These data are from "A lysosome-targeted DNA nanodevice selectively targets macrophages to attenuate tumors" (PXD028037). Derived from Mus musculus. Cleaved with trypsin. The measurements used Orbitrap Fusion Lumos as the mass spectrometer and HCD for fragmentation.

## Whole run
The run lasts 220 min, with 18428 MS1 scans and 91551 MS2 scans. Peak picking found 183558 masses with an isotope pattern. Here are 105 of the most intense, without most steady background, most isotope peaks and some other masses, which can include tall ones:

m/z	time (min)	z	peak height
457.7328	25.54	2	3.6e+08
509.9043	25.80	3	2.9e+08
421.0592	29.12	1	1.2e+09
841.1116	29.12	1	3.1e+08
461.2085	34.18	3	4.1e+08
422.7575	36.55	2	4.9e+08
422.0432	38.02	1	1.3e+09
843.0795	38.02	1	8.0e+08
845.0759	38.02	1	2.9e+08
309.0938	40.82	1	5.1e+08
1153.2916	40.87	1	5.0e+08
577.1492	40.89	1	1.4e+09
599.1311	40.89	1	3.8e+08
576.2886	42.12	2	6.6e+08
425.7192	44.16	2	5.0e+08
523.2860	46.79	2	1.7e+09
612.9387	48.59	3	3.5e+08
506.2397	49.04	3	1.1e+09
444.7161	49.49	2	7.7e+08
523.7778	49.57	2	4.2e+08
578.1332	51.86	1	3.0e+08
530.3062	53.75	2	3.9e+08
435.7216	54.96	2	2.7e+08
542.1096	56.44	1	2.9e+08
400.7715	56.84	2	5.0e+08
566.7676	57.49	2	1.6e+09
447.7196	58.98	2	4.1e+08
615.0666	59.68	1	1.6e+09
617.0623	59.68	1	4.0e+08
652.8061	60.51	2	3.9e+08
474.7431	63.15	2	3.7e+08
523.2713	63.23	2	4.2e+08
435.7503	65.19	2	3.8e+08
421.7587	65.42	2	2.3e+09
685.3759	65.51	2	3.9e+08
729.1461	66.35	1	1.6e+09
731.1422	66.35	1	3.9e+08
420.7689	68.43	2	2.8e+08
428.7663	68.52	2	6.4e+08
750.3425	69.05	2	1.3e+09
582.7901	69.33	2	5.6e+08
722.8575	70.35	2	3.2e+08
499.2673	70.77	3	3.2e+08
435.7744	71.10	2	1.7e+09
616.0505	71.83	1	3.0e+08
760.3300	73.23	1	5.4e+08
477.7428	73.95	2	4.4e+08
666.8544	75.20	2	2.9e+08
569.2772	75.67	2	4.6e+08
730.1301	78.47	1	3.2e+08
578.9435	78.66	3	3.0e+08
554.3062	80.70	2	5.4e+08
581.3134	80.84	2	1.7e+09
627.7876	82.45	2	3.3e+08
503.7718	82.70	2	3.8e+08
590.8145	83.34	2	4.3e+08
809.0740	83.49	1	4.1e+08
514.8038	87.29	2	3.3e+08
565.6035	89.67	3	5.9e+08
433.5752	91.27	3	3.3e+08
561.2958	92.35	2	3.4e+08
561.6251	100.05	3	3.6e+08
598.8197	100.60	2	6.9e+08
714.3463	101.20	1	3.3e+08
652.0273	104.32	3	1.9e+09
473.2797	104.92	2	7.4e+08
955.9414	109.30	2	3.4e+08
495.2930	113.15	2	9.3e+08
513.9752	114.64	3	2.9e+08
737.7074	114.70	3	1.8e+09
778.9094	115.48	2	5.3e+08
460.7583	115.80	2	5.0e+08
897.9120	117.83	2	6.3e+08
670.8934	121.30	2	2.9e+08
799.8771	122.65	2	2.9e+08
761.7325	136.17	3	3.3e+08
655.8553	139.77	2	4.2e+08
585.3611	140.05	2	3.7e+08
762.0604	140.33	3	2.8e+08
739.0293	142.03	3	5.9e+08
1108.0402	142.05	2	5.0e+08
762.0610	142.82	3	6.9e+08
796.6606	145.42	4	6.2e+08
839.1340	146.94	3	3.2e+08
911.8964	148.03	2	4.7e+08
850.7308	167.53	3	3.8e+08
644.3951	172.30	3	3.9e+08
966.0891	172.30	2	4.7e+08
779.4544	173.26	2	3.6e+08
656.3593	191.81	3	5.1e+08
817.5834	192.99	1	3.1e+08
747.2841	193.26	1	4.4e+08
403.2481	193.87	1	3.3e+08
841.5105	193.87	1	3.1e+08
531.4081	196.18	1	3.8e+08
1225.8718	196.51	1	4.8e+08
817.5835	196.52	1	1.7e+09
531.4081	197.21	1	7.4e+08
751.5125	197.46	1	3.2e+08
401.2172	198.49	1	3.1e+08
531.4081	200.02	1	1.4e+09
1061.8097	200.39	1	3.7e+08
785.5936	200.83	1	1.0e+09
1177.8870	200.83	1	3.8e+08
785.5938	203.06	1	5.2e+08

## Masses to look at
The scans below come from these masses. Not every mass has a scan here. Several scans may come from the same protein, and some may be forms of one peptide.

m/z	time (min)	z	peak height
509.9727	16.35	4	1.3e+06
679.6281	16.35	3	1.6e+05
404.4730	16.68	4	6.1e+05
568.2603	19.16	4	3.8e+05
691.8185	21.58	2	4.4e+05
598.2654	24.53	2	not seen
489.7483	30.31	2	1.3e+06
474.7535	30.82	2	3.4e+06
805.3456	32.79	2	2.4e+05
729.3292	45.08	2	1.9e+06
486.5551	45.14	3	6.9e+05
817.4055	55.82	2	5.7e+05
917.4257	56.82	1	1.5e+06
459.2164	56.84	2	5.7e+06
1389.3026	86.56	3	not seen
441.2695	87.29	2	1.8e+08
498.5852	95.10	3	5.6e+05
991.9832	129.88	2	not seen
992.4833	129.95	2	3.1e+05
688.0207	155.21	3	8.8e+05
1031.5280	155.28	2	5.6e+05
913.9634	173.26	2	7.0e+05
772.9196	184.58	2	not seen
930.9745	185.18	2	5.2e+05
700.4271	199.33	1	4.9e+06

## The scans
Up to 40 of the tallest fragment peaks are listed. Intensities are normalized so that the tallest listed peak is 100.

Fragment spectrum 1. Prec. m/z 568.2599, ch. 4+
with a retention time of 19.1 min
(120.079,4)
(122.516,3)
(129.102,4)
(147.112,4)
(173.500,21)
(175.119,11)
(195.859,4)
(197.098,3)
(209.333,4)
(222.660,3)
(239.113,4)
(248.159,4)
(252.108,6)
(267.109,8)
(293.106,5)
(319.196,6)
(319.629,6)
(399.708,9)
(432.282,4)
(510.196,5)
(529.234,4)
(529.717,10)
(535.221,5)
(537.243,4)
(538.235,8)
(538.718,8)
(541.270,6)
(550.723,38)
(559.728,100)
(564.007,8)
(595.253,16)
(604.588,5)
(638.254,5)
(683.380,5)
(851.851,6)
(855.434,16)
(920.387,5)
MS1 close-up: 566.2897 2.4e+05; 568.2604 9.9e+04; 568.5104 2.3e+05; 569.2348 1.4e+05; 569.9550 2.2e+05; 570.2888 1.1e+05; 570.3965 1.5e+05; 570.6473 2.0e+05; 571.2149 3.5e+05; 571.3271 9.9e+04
Peak assignments: y1-H2O 129.10; y1 147.11; a2 239.11; y2 248.16; GGH internal 252.11; b2 267.11; y3 319.20; b5^2 319.63; y8^2 399.71; y4 432.28; b4 510.20; b9-H2O^2 529.23; b9-NH3^2 529.72; b9^2 538.24; y11^2 541.27; p-NH3^4 564.01; b10^2 595.25; b5 638.25; y7 683.38; y9 855.43; b8-H2O 920.39
Call: HEENQQATHNPEGN(deam)GGHLATK
Estimated probability: 0.98
Next best: none
From: Biorientation of chromosomes in cell division protein 1-like 1 (Bod1l, E9Q6J5)

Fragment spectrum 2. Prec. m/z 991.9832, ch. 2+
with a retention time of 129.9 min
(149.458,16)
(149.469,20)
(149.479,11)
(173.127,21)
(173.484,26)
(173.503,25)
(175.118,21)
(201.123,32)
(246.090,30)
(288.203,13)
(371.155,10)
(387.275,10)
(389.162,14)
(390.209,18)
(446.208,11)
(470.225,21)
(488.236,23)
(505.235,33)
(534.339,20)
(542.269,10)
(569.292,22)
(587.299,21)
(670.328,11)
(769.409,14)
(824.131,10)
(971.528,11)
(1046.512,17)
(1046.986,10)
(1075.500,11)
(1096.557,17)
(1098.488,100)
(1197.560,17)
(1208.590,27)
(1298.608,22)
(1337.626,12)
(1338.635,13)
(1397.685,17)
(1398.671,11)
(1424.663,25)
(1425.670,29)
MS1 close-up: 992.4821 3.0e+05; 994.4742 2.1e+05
Peak assignments: a2 173.13; y1 175.12; b2 201.12; y2 288.20; y3 387.28; b4 446.21; y4 534.34; b5-NH3 542.27; y10 1208.59; y11 1337.63; y11+i 1338.64; y12 1424.66; y12+i 1425.67
Call: SLMNISESQSEQDFVLR
Estimated probability: 0.98
Next best: none
From: Phosphatidylinositol 4,5-bisphosphate 3-kinase catalytic subunit gamma isoform (Pik3cg, Q9JHG7)

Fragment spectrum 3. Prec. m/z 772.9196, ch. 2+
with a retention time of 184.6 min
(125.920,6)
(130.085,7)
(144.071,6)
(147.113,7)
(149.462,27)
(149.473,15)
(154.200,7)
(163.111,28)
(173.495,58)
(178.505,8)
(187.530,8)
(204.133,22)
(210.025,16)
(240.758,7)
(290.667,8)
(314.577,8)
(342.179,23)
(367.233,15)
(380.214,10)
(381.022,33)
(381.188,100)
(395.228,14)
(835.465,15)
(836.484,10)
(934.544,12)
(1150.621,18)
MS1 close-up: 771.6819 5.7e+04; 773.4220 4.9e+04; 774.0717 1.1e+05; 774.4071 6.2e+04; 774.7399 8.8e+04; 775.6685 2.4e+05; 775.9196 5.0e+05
Peak assignments: y1-NH3 130.09; y1 147.11; y2 204.13; a4 367.23; b4 395.23; y8 835.47; y9 934.54; y11 1150.62
Call: (pyro)-QGLLSEVNFASLVGK
Estimated probability: 0.90
Next best: none
From: Mediator of RNA polymerase II transcription subunit 24 (Med24, Q99K74)

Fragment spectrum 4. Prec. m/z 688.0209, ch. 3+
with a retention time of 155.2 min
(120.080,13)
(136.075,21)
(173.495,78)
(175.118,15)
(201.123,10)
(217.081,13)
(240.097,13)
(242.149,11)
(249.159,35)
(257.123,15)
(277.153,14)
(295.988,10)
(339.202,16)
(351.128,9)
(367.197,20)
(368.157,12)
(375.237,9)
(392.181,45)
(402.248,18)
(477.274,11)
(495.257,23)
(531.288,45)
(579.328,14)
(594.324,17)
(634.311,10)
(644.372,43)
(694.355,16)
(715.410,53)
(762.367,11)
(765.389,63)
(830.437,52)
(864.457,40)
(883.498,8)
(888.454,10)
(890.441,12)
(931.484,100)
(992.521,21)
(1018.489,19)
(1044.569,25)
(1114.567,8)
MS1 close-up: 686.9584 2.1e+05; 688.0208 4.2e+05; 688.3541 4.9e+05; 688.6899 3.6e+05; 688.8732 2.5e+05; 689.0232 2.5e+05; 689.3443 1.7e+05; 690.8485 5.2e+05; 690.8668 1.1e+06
Peak assignments: Imm-Y 136.08; y1 175.12; TD internal 217.08; QI internal 242.15; a2 249.16; QQ internal 257.12; b2 277.15; b3 392.18; y3 402.25; y4 531.29; b5 634.31; y5 644.37; y6 715.41; b6 762.37; y7 830.44; y8 931.48; b8 1018.49; y9 1044.57
Call: LYDIEQQQITDALENIR
Estimated probability: 0.99
Next best: none
From: Lambda-crystallin homolog (Cryl1, Q99KP3)
Apparently also in the isolation window: QAALQVADGFISR (2+, m/z 688.37): y3 375.24; y5 579.33; y6 694.36; y7 765.39; y8 864.46; y9 992.52

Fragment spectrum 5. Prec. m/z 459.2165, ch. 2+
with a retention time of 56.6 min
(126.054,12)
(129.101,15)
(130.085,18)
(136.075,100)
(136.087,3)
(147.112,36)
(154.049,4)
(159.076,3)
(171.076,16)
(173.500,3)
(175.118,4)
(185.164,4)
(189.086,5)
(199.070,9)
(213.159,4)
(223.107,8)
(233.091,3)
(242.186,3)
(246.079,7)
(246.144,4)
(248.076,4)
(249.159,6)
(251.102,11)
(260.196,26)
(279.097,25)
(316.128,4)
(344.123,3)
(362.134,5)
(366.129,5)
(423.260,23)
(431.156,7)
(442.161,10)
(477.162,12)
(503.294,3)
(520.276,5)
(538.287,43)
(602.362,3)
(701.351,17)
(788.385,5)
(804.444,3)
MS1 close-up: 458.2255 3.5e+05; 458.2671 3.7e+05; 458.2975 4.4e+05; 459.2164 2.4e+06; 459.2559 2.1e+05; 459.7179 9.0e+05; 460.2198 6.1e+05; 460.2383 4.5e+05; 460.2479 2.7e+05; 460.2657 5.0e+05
Peak assignments: y1-H2O 129.10; y1-NH3 130.09; Imm-Y 136.08; y1 147.11; a2 189.09; b2-H2O 199.07; SY-CO internal 223.11; SY-H2O internal 233.09; y2-H2O 242.19; SY internal 251.10; y2 260.20; YD internal 279.10; b3-H2O 362.13; SYD internal 366.13; y3 423.26; YDY internal 442.16; b4-H2O 477.16; y4-H2O 520.28; y4 538.29; y5 701.35; y6 788.39
Call: ESYDYLK
Estimated probability: 0.99
Next best: none
From: Vacuolar protein sorting-associated protein 29 (Vps29, Q9QZ88)

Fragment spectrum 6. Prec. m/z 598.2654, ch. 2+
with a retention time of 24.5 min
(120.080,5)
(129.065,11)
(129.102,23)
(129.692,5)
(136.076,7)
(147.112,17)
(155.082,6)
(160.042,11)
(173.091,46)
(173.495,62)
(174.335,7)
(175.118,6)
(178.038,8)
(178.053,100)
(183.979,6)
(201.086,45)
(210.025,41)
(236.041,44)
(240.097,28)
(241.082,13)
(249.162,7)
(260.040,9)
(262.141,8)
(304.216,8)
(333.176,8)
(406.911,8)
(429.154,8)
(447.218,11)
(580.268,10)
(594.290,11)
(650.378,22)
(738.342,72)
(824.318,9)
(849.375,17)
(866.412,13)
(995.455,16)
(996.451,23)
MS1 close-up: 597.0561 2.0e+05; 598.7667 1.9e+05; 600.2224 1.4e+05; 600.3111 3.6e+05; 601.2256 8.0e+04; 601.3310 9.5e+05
Peak assignments: Imm-F 120.08; y1-H2O 129.10; y1 147.11; a2 173.09; b2 201.09; y2 262.14; y3 333.18; y4 447.22; y5 594.29; y7 738.34; y8-NH3 849.38; y8 866.41; y9 995.46
Call: AEEQGSFNADK
Estimated probability: 0.99
Next best: none
From: Phosphatidylinositol 4,5-bisphosphate 3-kinase catalytic subunit gamma isoform (Pik3cg, Q9JHG7)

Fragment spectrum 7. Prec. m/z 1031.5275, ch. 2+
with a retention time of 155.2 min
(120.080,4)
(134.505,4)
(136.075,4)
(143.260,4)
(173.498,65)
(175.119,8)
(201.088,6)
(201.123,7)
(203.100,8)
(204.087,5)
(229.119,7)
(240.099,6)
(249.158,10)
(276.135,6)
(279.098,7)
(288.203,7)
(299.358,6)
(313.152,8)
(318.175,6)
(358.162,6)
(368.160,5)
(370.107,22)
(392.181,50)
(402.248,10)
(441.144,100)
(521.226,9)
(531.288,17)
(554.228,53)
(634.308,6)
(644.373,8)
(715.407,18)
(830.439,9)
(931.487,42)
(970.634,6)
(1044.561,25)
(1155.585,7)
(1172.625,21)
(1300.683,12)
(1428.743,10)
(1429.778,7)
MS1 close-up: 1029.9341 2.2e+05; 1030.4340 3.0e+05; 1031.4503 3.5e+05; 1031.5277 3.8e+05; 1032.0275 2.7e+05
Same neutral mass as scan 4, in a different charge state and at about the same time. Shared peaks include that scan's y1, y3, y4, y5, y6, y7, y8 and y9.
Peak assignments: Imm-Y 136.08; y1 175.12; DI-CO internal 201.12; DI internal 229.12; a2 249.16; YD internal 279.10; y2 288.20; DIE internal 358.16; b3 392.18; y3 402.25; YDIE internal 521.23; y4 531.29; b5 634.31; y5 644.37; y6 715.41; y7 830.44; y8 931.49; y9 1044.56; y10 1172.63; y11 1300.68; y12 1428.74
Call: LYDIEQQQITDALENIR
Estimated probability: 0.99
Next best: none
From: Lambda-crystallin homolog (Cryl1, Q99KP3)

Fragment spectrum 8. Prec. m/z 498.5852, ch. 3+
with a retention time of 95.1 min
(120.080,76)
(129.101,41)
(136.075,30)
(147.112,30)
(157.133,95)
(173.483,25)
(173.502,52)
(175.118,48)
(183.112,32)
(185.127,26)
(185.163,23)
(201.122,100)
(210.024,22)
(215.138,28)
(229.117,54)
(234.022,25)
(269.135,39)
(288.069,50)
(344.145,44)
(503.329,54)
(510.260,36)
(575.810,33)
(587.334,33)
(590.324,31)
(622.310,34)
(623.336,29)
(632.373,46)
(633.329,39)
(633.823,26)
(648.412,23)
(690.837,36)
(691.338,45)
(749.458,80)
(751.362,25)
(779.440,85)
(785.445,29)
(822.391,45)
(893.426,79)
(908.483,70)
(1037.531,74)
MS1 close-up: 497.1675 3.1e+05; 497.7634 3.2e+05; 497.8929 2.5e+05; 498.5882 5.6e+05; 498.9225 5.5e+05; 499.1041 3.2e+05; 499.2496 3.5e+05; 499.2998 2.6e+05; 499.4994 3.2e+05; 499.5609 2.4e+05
Peak assignments: Imm-F 120.08; Imm-Y 136.08; a2 157.13; y1 175.12; b2 185.13; y4 622.31; y5 751.36; y6 822.39; y7 893.43
Call: ALETSVAAEFYHR
Estimated probability: 0.95
Next best: none
From: Phosphatidylinositol 4,5-bisphosphate 3-kinase catalytic subunit gamma isoform (Pik3cg, Q9JHG7)
Apparently also in the isolation window: LDDIEEFESIRK (3+, m/z 498.59): y1 147.11; b2 229.12; b3 344.15; y4 503.33; y5 632.37; y6 779.44; y7 908.48; y8 1037.53

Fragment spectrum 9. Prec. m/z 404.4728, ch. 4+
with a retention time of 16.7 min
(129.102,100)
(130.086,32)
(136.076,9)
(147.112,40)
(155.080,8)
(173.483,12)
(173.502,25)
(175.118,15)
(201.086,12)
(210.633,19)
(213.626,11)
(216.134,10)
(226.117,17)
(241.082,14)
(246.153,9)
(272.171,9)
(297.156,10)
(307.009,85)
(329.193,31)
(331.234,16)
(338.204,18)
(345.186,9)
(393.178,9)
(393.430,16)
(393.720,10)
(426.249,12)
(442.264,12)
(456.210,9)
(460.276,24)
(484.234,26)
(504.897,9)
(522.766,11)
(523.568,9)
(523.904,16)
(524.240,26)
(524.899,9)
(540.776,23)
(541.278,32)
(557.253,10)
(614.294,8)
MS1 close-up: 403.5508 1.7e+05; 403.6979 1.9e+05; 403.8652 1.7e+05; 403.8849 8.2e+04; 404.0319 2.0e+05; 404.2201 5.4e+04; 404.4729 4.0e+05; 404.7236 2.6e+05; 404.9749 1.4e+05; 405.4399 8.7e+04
Peak assignments: b2^2 129.10; y1-NH3 130.09; y1 147.11; PQA internal 297.16; y3 331.23; y6^2 338.20; y7-H2O^2 393.72; y4-H2O 442.26; y4 460.28; y9-H2O^2 522.77
Call: KKPQAEEESKEALK
Estimated probability: 0.90
Next best: none
From: Biorientation of chromosomes in cell division protein 1-like 1 (Bod1l, E9Q6J5)

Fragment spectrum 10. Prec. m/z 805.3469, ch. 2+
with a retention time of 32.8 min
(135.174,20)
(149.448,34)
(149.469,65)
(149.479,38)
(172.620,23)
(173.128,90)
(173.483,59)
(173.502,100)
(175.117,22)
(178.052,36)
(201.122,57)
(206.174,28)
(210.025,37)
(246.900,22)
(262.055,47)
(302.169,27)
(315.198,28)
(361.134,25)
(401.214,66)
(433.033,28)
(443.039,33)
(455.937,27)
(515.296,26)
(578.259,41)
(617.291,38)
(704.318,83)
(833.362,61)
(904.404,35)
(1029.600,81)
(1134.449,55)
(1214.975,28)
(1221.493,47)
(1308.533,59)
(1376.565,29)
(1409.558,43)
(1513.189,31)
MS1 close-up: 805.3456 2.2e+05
Peak assignments: a2 173.13; y1 175.12; b2 201.12; b3 302.17; y3 401.21; y5 617.29; y6 704.32; y7 833.36; y8 904.40; y10 1134.45; y11 1221.49; y12 1308.53; y13 1409.56
Call: SLTSSDDAESSEPER
Estimated probability: 0.99
Next best: none
From: Biorientation of chromosomes in cell division protein 1-like 1 (Bod1l, E9Q6J5)

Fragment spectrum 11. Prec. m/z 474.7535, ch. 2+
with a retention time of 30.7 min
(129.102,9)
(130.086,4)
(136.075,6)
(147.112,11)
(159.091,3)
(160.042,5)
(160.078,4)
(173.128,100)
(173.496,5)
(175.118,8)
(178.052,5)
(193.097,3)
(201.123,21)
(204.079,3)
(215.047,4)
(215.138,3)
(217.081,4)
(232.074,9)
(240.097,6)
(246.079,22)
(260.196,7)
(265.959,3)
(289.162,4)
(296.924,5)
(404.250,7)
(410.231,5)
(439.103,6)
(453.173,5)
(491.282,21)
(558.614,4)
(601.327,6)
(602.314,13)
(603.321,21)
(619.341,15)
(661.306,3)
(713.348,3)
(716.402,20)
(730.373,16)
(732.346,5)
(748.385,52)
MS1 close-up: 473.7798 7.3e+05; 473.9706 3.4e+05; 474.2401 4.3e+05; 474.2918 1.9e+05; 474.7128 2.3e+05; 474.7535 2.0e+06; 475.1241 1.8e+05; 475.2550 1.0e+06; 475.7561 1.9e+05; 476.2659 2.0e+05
Peak assignments: y1-H2O 129.10; y1-NH3 130.09; y1 147.11; a2 173.13; b2 201.12; y2 260.20; y4 404.25; y5 491.28; y6-H2O 601.33; y6-NH3 602.31; y6 619.34; y7-H2O 730.37; y7 748.39
Call: SLEQSGSLK
Estimated probability: 0.99
Next best: none
From: Lambda-crystallin homolog (Cryl1, Q99KP3)

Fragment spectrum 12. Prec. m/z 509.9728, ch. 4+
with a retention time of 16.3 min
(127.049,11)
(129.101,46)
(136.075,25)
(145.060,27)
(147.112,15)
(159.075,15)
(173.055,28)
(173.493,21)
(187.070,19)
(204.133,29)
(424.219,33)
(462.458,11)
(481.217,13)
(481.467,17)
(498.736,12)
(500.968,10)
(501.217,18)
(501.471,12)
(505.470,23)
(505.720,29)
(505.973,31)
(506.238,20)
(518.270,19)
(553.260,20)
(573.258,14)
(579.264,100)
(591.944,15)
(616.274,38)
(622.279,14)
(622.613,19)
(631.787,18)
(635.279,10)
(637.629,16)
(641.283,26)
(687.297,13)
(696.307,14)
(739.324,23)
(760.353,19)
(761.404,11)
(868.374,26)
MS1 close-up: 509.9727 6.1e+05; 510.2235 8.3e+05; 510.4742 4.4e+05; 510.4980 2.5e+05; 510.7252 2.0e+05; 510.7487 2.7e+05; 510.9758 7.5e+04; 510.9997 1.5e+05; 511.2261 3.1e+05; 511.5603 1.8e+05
Peak assignments: y1-H2O 129.10; Imm-Y 136.08; a2 145.06; y1 147.11; GE-CO internal 159.08; b2 173.06; GE internal 187.07; y2 204.13; y4 424.22; y17^4 481.22; y17^4+i 481.47; y9^2 498.74; p-H2O^4 505.47; p-NH3^4 505.72; p-NH3^4+i 505.97; y5 553.26; y15^3 579.26; y16^3 622.28; y16^3+i 622.61; y11^2 631.79; y17^3 641.28; y12-H2O^2 687.30; y12^2 696.31; y7 739.32; y13^2 760.35; y8 868.37
Call: DGESEKEHEKEGEEGYGK
Estimated probability: 0.99
Next best: none
From: Zinc finger E-box-binding homeobox 2 (Zeb2, Q9R0G7)

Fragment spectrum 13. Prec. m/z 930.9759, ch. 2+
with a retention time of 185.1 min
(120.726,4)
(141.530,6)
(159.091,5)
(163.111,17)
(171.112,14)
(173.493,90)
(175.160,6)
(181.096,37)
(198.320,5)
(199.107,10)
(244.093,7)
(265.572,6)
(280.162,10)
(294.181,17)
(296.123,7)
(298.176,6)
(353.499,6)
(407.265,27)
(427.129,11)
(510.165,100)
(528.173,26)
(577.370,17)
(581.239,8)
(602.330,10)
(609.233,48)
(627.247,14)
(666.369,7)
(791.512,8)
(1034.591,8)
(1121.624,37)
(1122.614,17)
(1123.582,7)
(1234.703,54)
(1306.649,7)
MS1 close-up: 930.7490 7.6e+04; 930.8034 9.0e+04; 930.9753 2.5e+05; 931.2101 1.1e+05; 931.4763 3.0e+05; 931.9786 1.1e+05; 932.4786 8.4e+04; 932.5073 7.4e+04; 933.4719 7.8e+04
Peak assignments: IG internal 171.11; PT-H2O internal 181.10; PT internal 199.11; NE internal 244.09; y2 294.18; PTV internal 298.18; y3 407.27; b4 427.13; b5-H2O 510.17; b5 528.17; y5 577.37; b6-H2O 609.23; b6 627.25; y7 791.51; y9 1034.59; y10 1121.62; y11 1234.70
Call: C(pyrocam)ADPTVLSNETIGIIFK
Estimated probability: 0.70
Next best: none
From: Phosphatidylinositol 4,5-bisphosphate 3-kinase catalytic subunit gamma isoform (Pik3cg, Q9JHG7), if the peptide is right

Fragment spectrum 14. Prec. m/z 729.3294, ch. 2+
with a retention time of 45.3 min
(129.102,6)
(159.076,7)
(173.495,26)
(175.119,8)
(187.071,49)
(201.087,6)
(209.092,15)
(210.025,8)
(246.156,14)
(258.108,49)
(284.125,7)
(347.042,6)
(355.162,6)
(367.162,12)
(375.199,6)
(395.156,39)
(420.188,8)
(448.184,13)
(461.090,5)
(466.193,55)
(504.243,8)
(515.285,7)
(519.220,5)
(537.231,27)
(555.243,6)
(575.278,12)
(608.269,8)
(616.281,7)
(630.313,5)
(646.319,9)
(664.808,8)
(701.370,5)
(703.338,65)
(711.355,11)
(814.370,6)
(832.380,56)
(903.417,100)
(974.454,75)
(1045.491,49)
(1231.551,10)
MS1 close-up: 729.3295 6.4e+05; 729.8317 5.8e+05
Peak assignments: GE-CO internal 159.08; y1 175.12; GE internal 187.07; EA internal 201.09; b2-H2O 209.09; y2 246.16; GEA internal 258.11; b3 284.13; PGEA internal 355.16; y3 375.20; b4-H2O 395.16; b5-H2O 466.19; y4 504.24; b6-H2O 537.23; b6 555.24; y5 575.28; b7-H2O 608.27; y13^2 616.28; y6 646.32; y14^2 664.81; y7 703.34; y8-H2O 814.37; y8 832.38; y9 903.42; y10 974.45; y11 1045.49; y13 1231.55
Call: EPGEAAAEGAAEEAR
Estimated probability: 0.99
Next best: none
From: Golgi resident protein GCP60 (Acbd3, Q8BMP6)

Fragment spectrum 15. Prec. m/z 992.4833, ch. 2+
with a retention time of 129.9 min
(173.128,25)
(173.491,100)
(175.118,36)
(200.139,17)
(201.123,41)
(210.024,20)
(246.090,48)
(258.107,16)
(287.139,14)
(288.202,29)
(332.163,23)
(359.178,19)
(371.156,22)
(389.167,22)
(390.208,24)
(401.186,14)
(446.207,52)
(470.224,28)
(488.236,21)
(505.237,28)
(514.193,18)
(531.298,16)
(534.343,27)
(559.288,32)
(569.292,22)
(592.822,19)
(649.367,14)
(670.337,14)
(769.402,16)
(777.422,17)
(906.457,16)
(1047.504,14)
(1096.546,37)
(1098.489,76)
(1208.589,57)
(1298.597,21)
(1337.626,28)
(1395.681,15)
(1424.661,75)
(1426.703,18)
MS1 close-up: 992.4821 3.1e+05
Peak assignments: a2 173.13; y1 175.12; b2 201.12; MN internal 246.09; EQ internal 258.11; y2 288.20; b3 332.16; b4 446.21; a5 531.30; y4 534.34; b5 559.29; y5 649.37; y6 777.42; y7 906.46; y10 1208.59; y11 1337.63; y12 1424.66
Call: SLMNISESQSEQDFVLR at M+1
Estimated probability: 0.99
Next best: none
From: Phosphatidylinositol 4,5-bisphosphate 3-kinase catalytic subunit gamma isoform (Pik3cg, Q9JHG7)

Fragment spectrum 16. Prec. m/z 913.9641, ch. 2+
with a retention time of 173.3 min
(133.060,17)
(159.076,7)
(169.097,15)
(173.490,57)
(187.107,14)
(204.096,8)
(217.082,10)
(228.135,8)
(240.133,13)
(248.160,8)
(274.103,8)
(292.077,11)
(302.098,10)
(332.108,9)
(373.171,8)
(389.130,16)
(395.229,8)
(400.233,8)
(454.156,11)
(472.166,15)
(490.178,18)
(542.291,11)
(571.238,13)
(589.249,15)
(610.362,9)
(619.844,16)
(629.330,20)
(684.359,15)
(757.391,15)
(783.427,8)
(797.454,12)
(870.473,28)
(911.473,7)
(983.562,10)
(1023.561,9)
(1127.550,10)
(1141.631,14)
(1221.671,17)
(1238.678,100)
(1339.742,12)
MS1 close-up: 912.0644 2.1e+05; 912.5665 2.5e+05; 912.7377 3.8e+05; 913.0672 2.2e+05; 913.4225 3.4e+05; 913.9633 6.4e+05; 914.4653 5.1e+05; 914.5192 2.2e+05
Peak assignments: SA internal 159.08; b2-H2O 169.10; b2 187.11; DT internal 217.08; b3-H2O 240.13; y2 248.16; SAD internal 274.10; ADD internal 302.10; DDT internal 332.11; b4 373.17; SADD internal 389.13; y3 395.23; y4 542.29; b6-H2O 571.24; b6 589.25; y11^2 619.84; y5 629.33; y6 757.39; y7 870.47; y8 983.56; y10 1141.63; y11-NH3 1221.67; y11 1238.68; y12 1339.74
Call: VSADDTPGTILQSFFTK
Estimated probability: 0.99
Next best: none
From: Phosphatidylinositol 4,5-bisphosphate 3-kinase catalytic subunit gamma isoform (Pik3cg, Q9JHG7)

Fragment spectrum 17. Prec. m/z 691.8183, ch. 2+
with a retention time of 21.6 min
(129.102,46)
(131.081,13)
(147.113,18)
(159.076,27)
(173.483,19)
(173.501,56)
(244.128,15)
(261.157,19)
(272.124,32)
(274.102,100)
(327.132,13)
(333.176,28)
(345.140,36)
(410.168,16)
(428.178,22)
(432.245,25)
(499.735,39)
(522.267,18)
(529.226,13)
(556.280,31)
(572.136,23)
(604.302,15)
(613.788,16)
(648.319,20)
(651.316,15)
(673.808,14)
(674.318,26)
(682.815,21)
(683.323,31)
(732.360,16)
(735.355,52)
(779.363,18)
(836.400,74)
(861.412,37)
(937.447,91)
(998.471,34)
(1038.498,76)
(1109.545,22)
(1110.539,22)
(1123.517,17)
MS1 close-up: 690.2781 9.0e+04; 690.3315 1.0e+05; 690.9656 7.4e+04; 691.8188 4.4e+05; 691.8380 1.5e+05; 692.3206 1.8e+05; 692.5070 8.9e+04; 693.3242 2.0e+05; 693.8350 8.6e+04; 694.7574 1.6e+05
Peak assignments: y1-H2O 129.10; a2 131.08; y1 147.11; b2 159.08; b3 274.10; b4-H2O 327.13; y3 333.18; b4 345.14; b5-H2O 428.18; y4 432.25; b6-H2O 529.23; y6 648.32; p-H2O^2 682.82; p-H2O^2+i 683.32; y7 735.36; y8 836.40; y9 937.45; y10 1038.50
Call: TGDATTTSSEVGEK
Estimated probability: 0.99
Next best: none
From: Biorientation of chromosomes in cell division protein 1-like 1 (Bod1l, E9Q6J5)
Apparently also in the isolation window: GVDLHEQSQQNK (2+, m/z 691.84): y2 261.16; b3 272.12; b5 522.27; y5 604.30; y6 732.36; b7 779.36

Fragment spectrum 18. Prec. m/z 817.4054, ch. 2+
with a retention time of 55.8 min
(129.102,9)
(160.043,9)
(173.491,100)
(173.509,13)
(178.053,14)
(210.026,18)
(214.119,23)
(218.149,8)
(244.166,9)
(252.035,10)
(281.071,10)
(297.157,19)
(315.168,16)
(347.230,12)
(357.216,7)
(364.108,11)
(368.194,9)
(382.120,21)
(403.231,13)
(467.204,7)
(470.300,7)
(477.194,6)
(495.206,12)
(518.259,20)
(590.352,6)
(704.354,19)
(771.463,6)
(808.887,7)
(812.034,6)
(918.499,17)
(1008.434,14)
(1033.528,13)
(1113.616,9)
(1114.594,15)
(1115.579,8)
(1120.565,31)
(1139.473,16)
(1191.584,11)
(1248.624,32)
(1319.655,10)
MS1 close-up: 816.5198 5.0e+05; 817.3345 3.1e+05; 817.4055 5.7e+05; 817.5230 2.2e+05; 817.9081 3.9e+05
Peak assignments: y1-H2O 129.10; b2 214.12; y2 218.15; b3-H2O 297.16; b3 315.17; b4-H2O 368.19; y4 403.23; y5 518.26; y7 704.35; p-NH3^2 808.89; y9 918.50; y10 1033.53; y11 1120.57; y12 1191.58; y13 1248.62; y14 1319.66
Call: VNTAGASDTLSVN(deam)GQAK
Estimated probability: 0.99
Next best: none
From: Golgi resident protein GCP60 (Acbd3, Q8BMP6)

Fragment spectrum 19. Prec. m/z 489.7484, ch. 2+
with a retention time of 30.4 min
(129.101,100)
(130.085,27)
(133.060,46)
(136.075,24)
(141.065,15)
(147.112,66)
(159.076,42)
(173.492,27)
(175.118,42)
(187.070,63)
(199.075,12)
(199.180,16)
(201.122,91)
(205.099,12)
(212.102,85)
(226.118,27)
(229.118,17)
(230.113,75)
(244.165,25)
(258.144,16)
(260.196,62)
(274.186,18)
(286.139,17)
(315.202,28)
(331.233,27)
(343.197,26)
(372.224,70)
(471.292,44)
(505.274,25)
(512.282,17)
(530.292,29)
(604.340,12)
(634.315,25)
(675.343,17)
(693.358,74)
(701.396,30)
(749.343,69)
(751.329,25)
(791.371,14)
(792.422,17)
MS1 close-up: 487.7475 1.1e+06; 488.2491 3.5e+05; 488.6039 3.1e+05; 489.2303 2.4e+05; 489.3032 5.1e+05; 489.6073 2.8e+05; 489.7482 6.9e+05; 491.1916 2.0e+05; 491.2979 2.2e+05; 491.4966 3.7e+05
Peak assignments: y1-H2O 129.10; y1-NH3 130.09; Imm-Y 136.08; y1 147.11; a2 159.08; b2 187.07; a3 258.14; b3 286.14; y3 372.22; y5-H2O 512.28; y5 530.29; y6-H2O 675.34; y6 693.36; y7 792.42
Call: DAVYGTPQK
Estimated probability: 0.99
Next best: none
From: Isoform 2 of Choline transporter-like protein 2 (Slc44a2, Q8BY89-2) (or a close relative)

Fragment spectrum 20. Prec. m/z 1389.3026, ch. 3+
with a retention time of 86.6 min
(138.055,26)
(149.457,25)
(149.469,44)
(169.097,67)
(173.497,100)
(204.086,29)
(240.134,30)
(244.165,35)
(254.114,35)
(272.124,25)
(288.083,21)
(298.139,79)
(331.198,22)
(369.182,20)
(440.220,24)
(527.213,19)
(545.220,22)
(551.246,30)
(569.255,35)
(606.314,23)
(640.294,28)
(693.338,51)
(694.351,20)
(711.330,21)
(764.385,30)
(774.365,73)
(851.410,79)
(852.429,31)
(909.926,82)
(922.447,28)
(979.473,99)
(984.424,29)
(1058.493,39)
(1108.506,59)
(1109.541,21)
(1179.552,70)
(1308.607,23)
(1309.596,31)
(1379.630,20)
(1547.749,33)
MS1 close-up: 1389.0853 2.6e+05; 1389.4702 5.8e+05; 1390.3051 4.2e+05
Peak assignments: no assignments
Call: not identified

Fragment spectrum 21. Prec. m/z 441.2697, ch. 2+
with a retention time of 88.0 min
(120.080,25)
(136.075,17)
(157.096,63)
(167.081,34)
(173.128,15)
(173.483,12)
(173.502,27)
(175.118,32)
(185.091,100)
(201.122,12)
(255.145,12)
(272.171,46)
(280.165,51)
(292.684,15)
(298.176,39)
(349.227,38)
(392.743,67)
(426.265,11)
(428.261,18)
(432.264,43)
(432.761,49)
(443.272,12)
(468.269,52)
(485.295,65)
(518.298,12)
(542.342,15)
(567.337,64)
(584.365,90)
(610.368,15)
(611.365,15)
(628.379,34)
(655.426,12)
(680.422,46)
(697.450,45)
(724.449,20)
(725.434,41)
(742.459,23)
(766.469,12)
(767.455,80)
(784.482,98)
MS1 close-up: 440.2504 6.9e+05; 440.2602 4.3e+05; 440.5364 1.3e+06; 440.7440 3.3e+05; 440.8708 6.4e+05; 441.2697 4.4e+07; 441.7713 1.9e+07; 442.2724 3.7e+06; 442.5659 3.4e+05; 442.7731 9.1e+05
Peak assignments: no assignments
Call: no confident match

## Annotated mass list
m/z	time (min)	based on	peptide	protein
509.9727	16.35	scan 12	DGESEKEHEKEGEEGYGK	Zeb2
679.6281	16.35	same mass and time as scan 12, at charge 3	DGESEKEHEKEGEEGYGK	Zeb2
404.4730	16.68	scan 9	KKPQAEEESKEALK	Bod1l
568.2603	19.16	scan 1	HEENQQATHNPEGN(deam)GGHLATK	Bod1l
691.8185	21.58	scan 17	TGDATTTSSEVGEK	Bod1l
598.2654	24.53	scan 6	AEEQGSFNADK	Pik3cg
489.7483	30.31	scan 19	DAVYGTPQK	Slc44a2 (or a close relative)
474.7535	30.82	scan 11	SLEQSGSLK	Cryl1
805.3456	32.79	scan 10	SLTSSDDAESSEPER	Bod1l
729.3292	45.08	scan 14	EPGEAAAEGAAEEAR	Acbd3
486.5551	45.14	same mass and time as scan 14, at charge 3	EPGEAAAEGAAEEAR	Acbd3
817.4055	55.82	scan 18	VNTAGASDTLSVN(deam)GQAK	Acbd3
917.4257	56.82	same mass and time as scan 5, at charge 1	ESYDYLK	Vps29
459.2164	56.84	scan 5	ESYDYLK	Vps29
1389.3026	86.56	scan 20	not assigned	-
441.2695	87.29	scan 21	not assigned	-
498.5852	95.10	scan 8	ALETSVAAEFYHR	Pik3cg
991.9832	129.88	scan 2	SLMNISESQSEQDFVLR	Pik3cg
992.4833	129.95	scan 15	SLMNISESQSEQDFVLR at M+1	Pik3cg
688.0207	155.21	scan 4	LYDIEQQQITDALENIR	Cryl1
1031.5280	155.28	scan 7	LYDIEQQQITDALENIR	Cryl1
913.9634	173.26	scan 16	VSADDTPGTILQSFFTK	Pik3cg
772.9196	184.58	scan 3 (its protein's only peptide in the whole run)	(pyro)-QGLLSEVNFASLVGK	Med24 (rests on one peptide)
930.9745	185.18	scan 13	C(pyrocam)ADPTVLSNETIGIIFK (uncertain)	Pik3cg, if the peptide is right
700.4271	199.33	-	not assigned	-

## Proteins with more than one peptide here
- Scans 1, 9, 10 and 17: 4 peptides of Biorientation of chromosomes in cell division protein 1-like 1 (Bod1l, E9Q6J5). These scans cover residues 587-600, 1514-1527, 2302-2322 and 2888-2902 of its 3032 residues.
- Scans 2, 6, 8, 15 and 16: 4 peptides of Phosphatidylinositol 4,5-bisphosphate 3-kinase catalytic subunit gamma isoform (Pik3cg, Q9JHG7). These scans cover residues 78-90, 235-251, 257-273 and 491-501 of its 1102 residues. Scan 13 may belong here too.
- Scans 4, 7 and 11: 2 peptides of Lambda-crystallin homolog (Cryl1, Q99KP3). These scans cover residues 34-50 and 55-63 of its 319 residues.
- Scans 14 and 18: 2 peptides of Golgi resident protein GCP60 (Acbd3, Q8BMP6). These scans cover residues 56-70 and 320-336 of its 525 residues.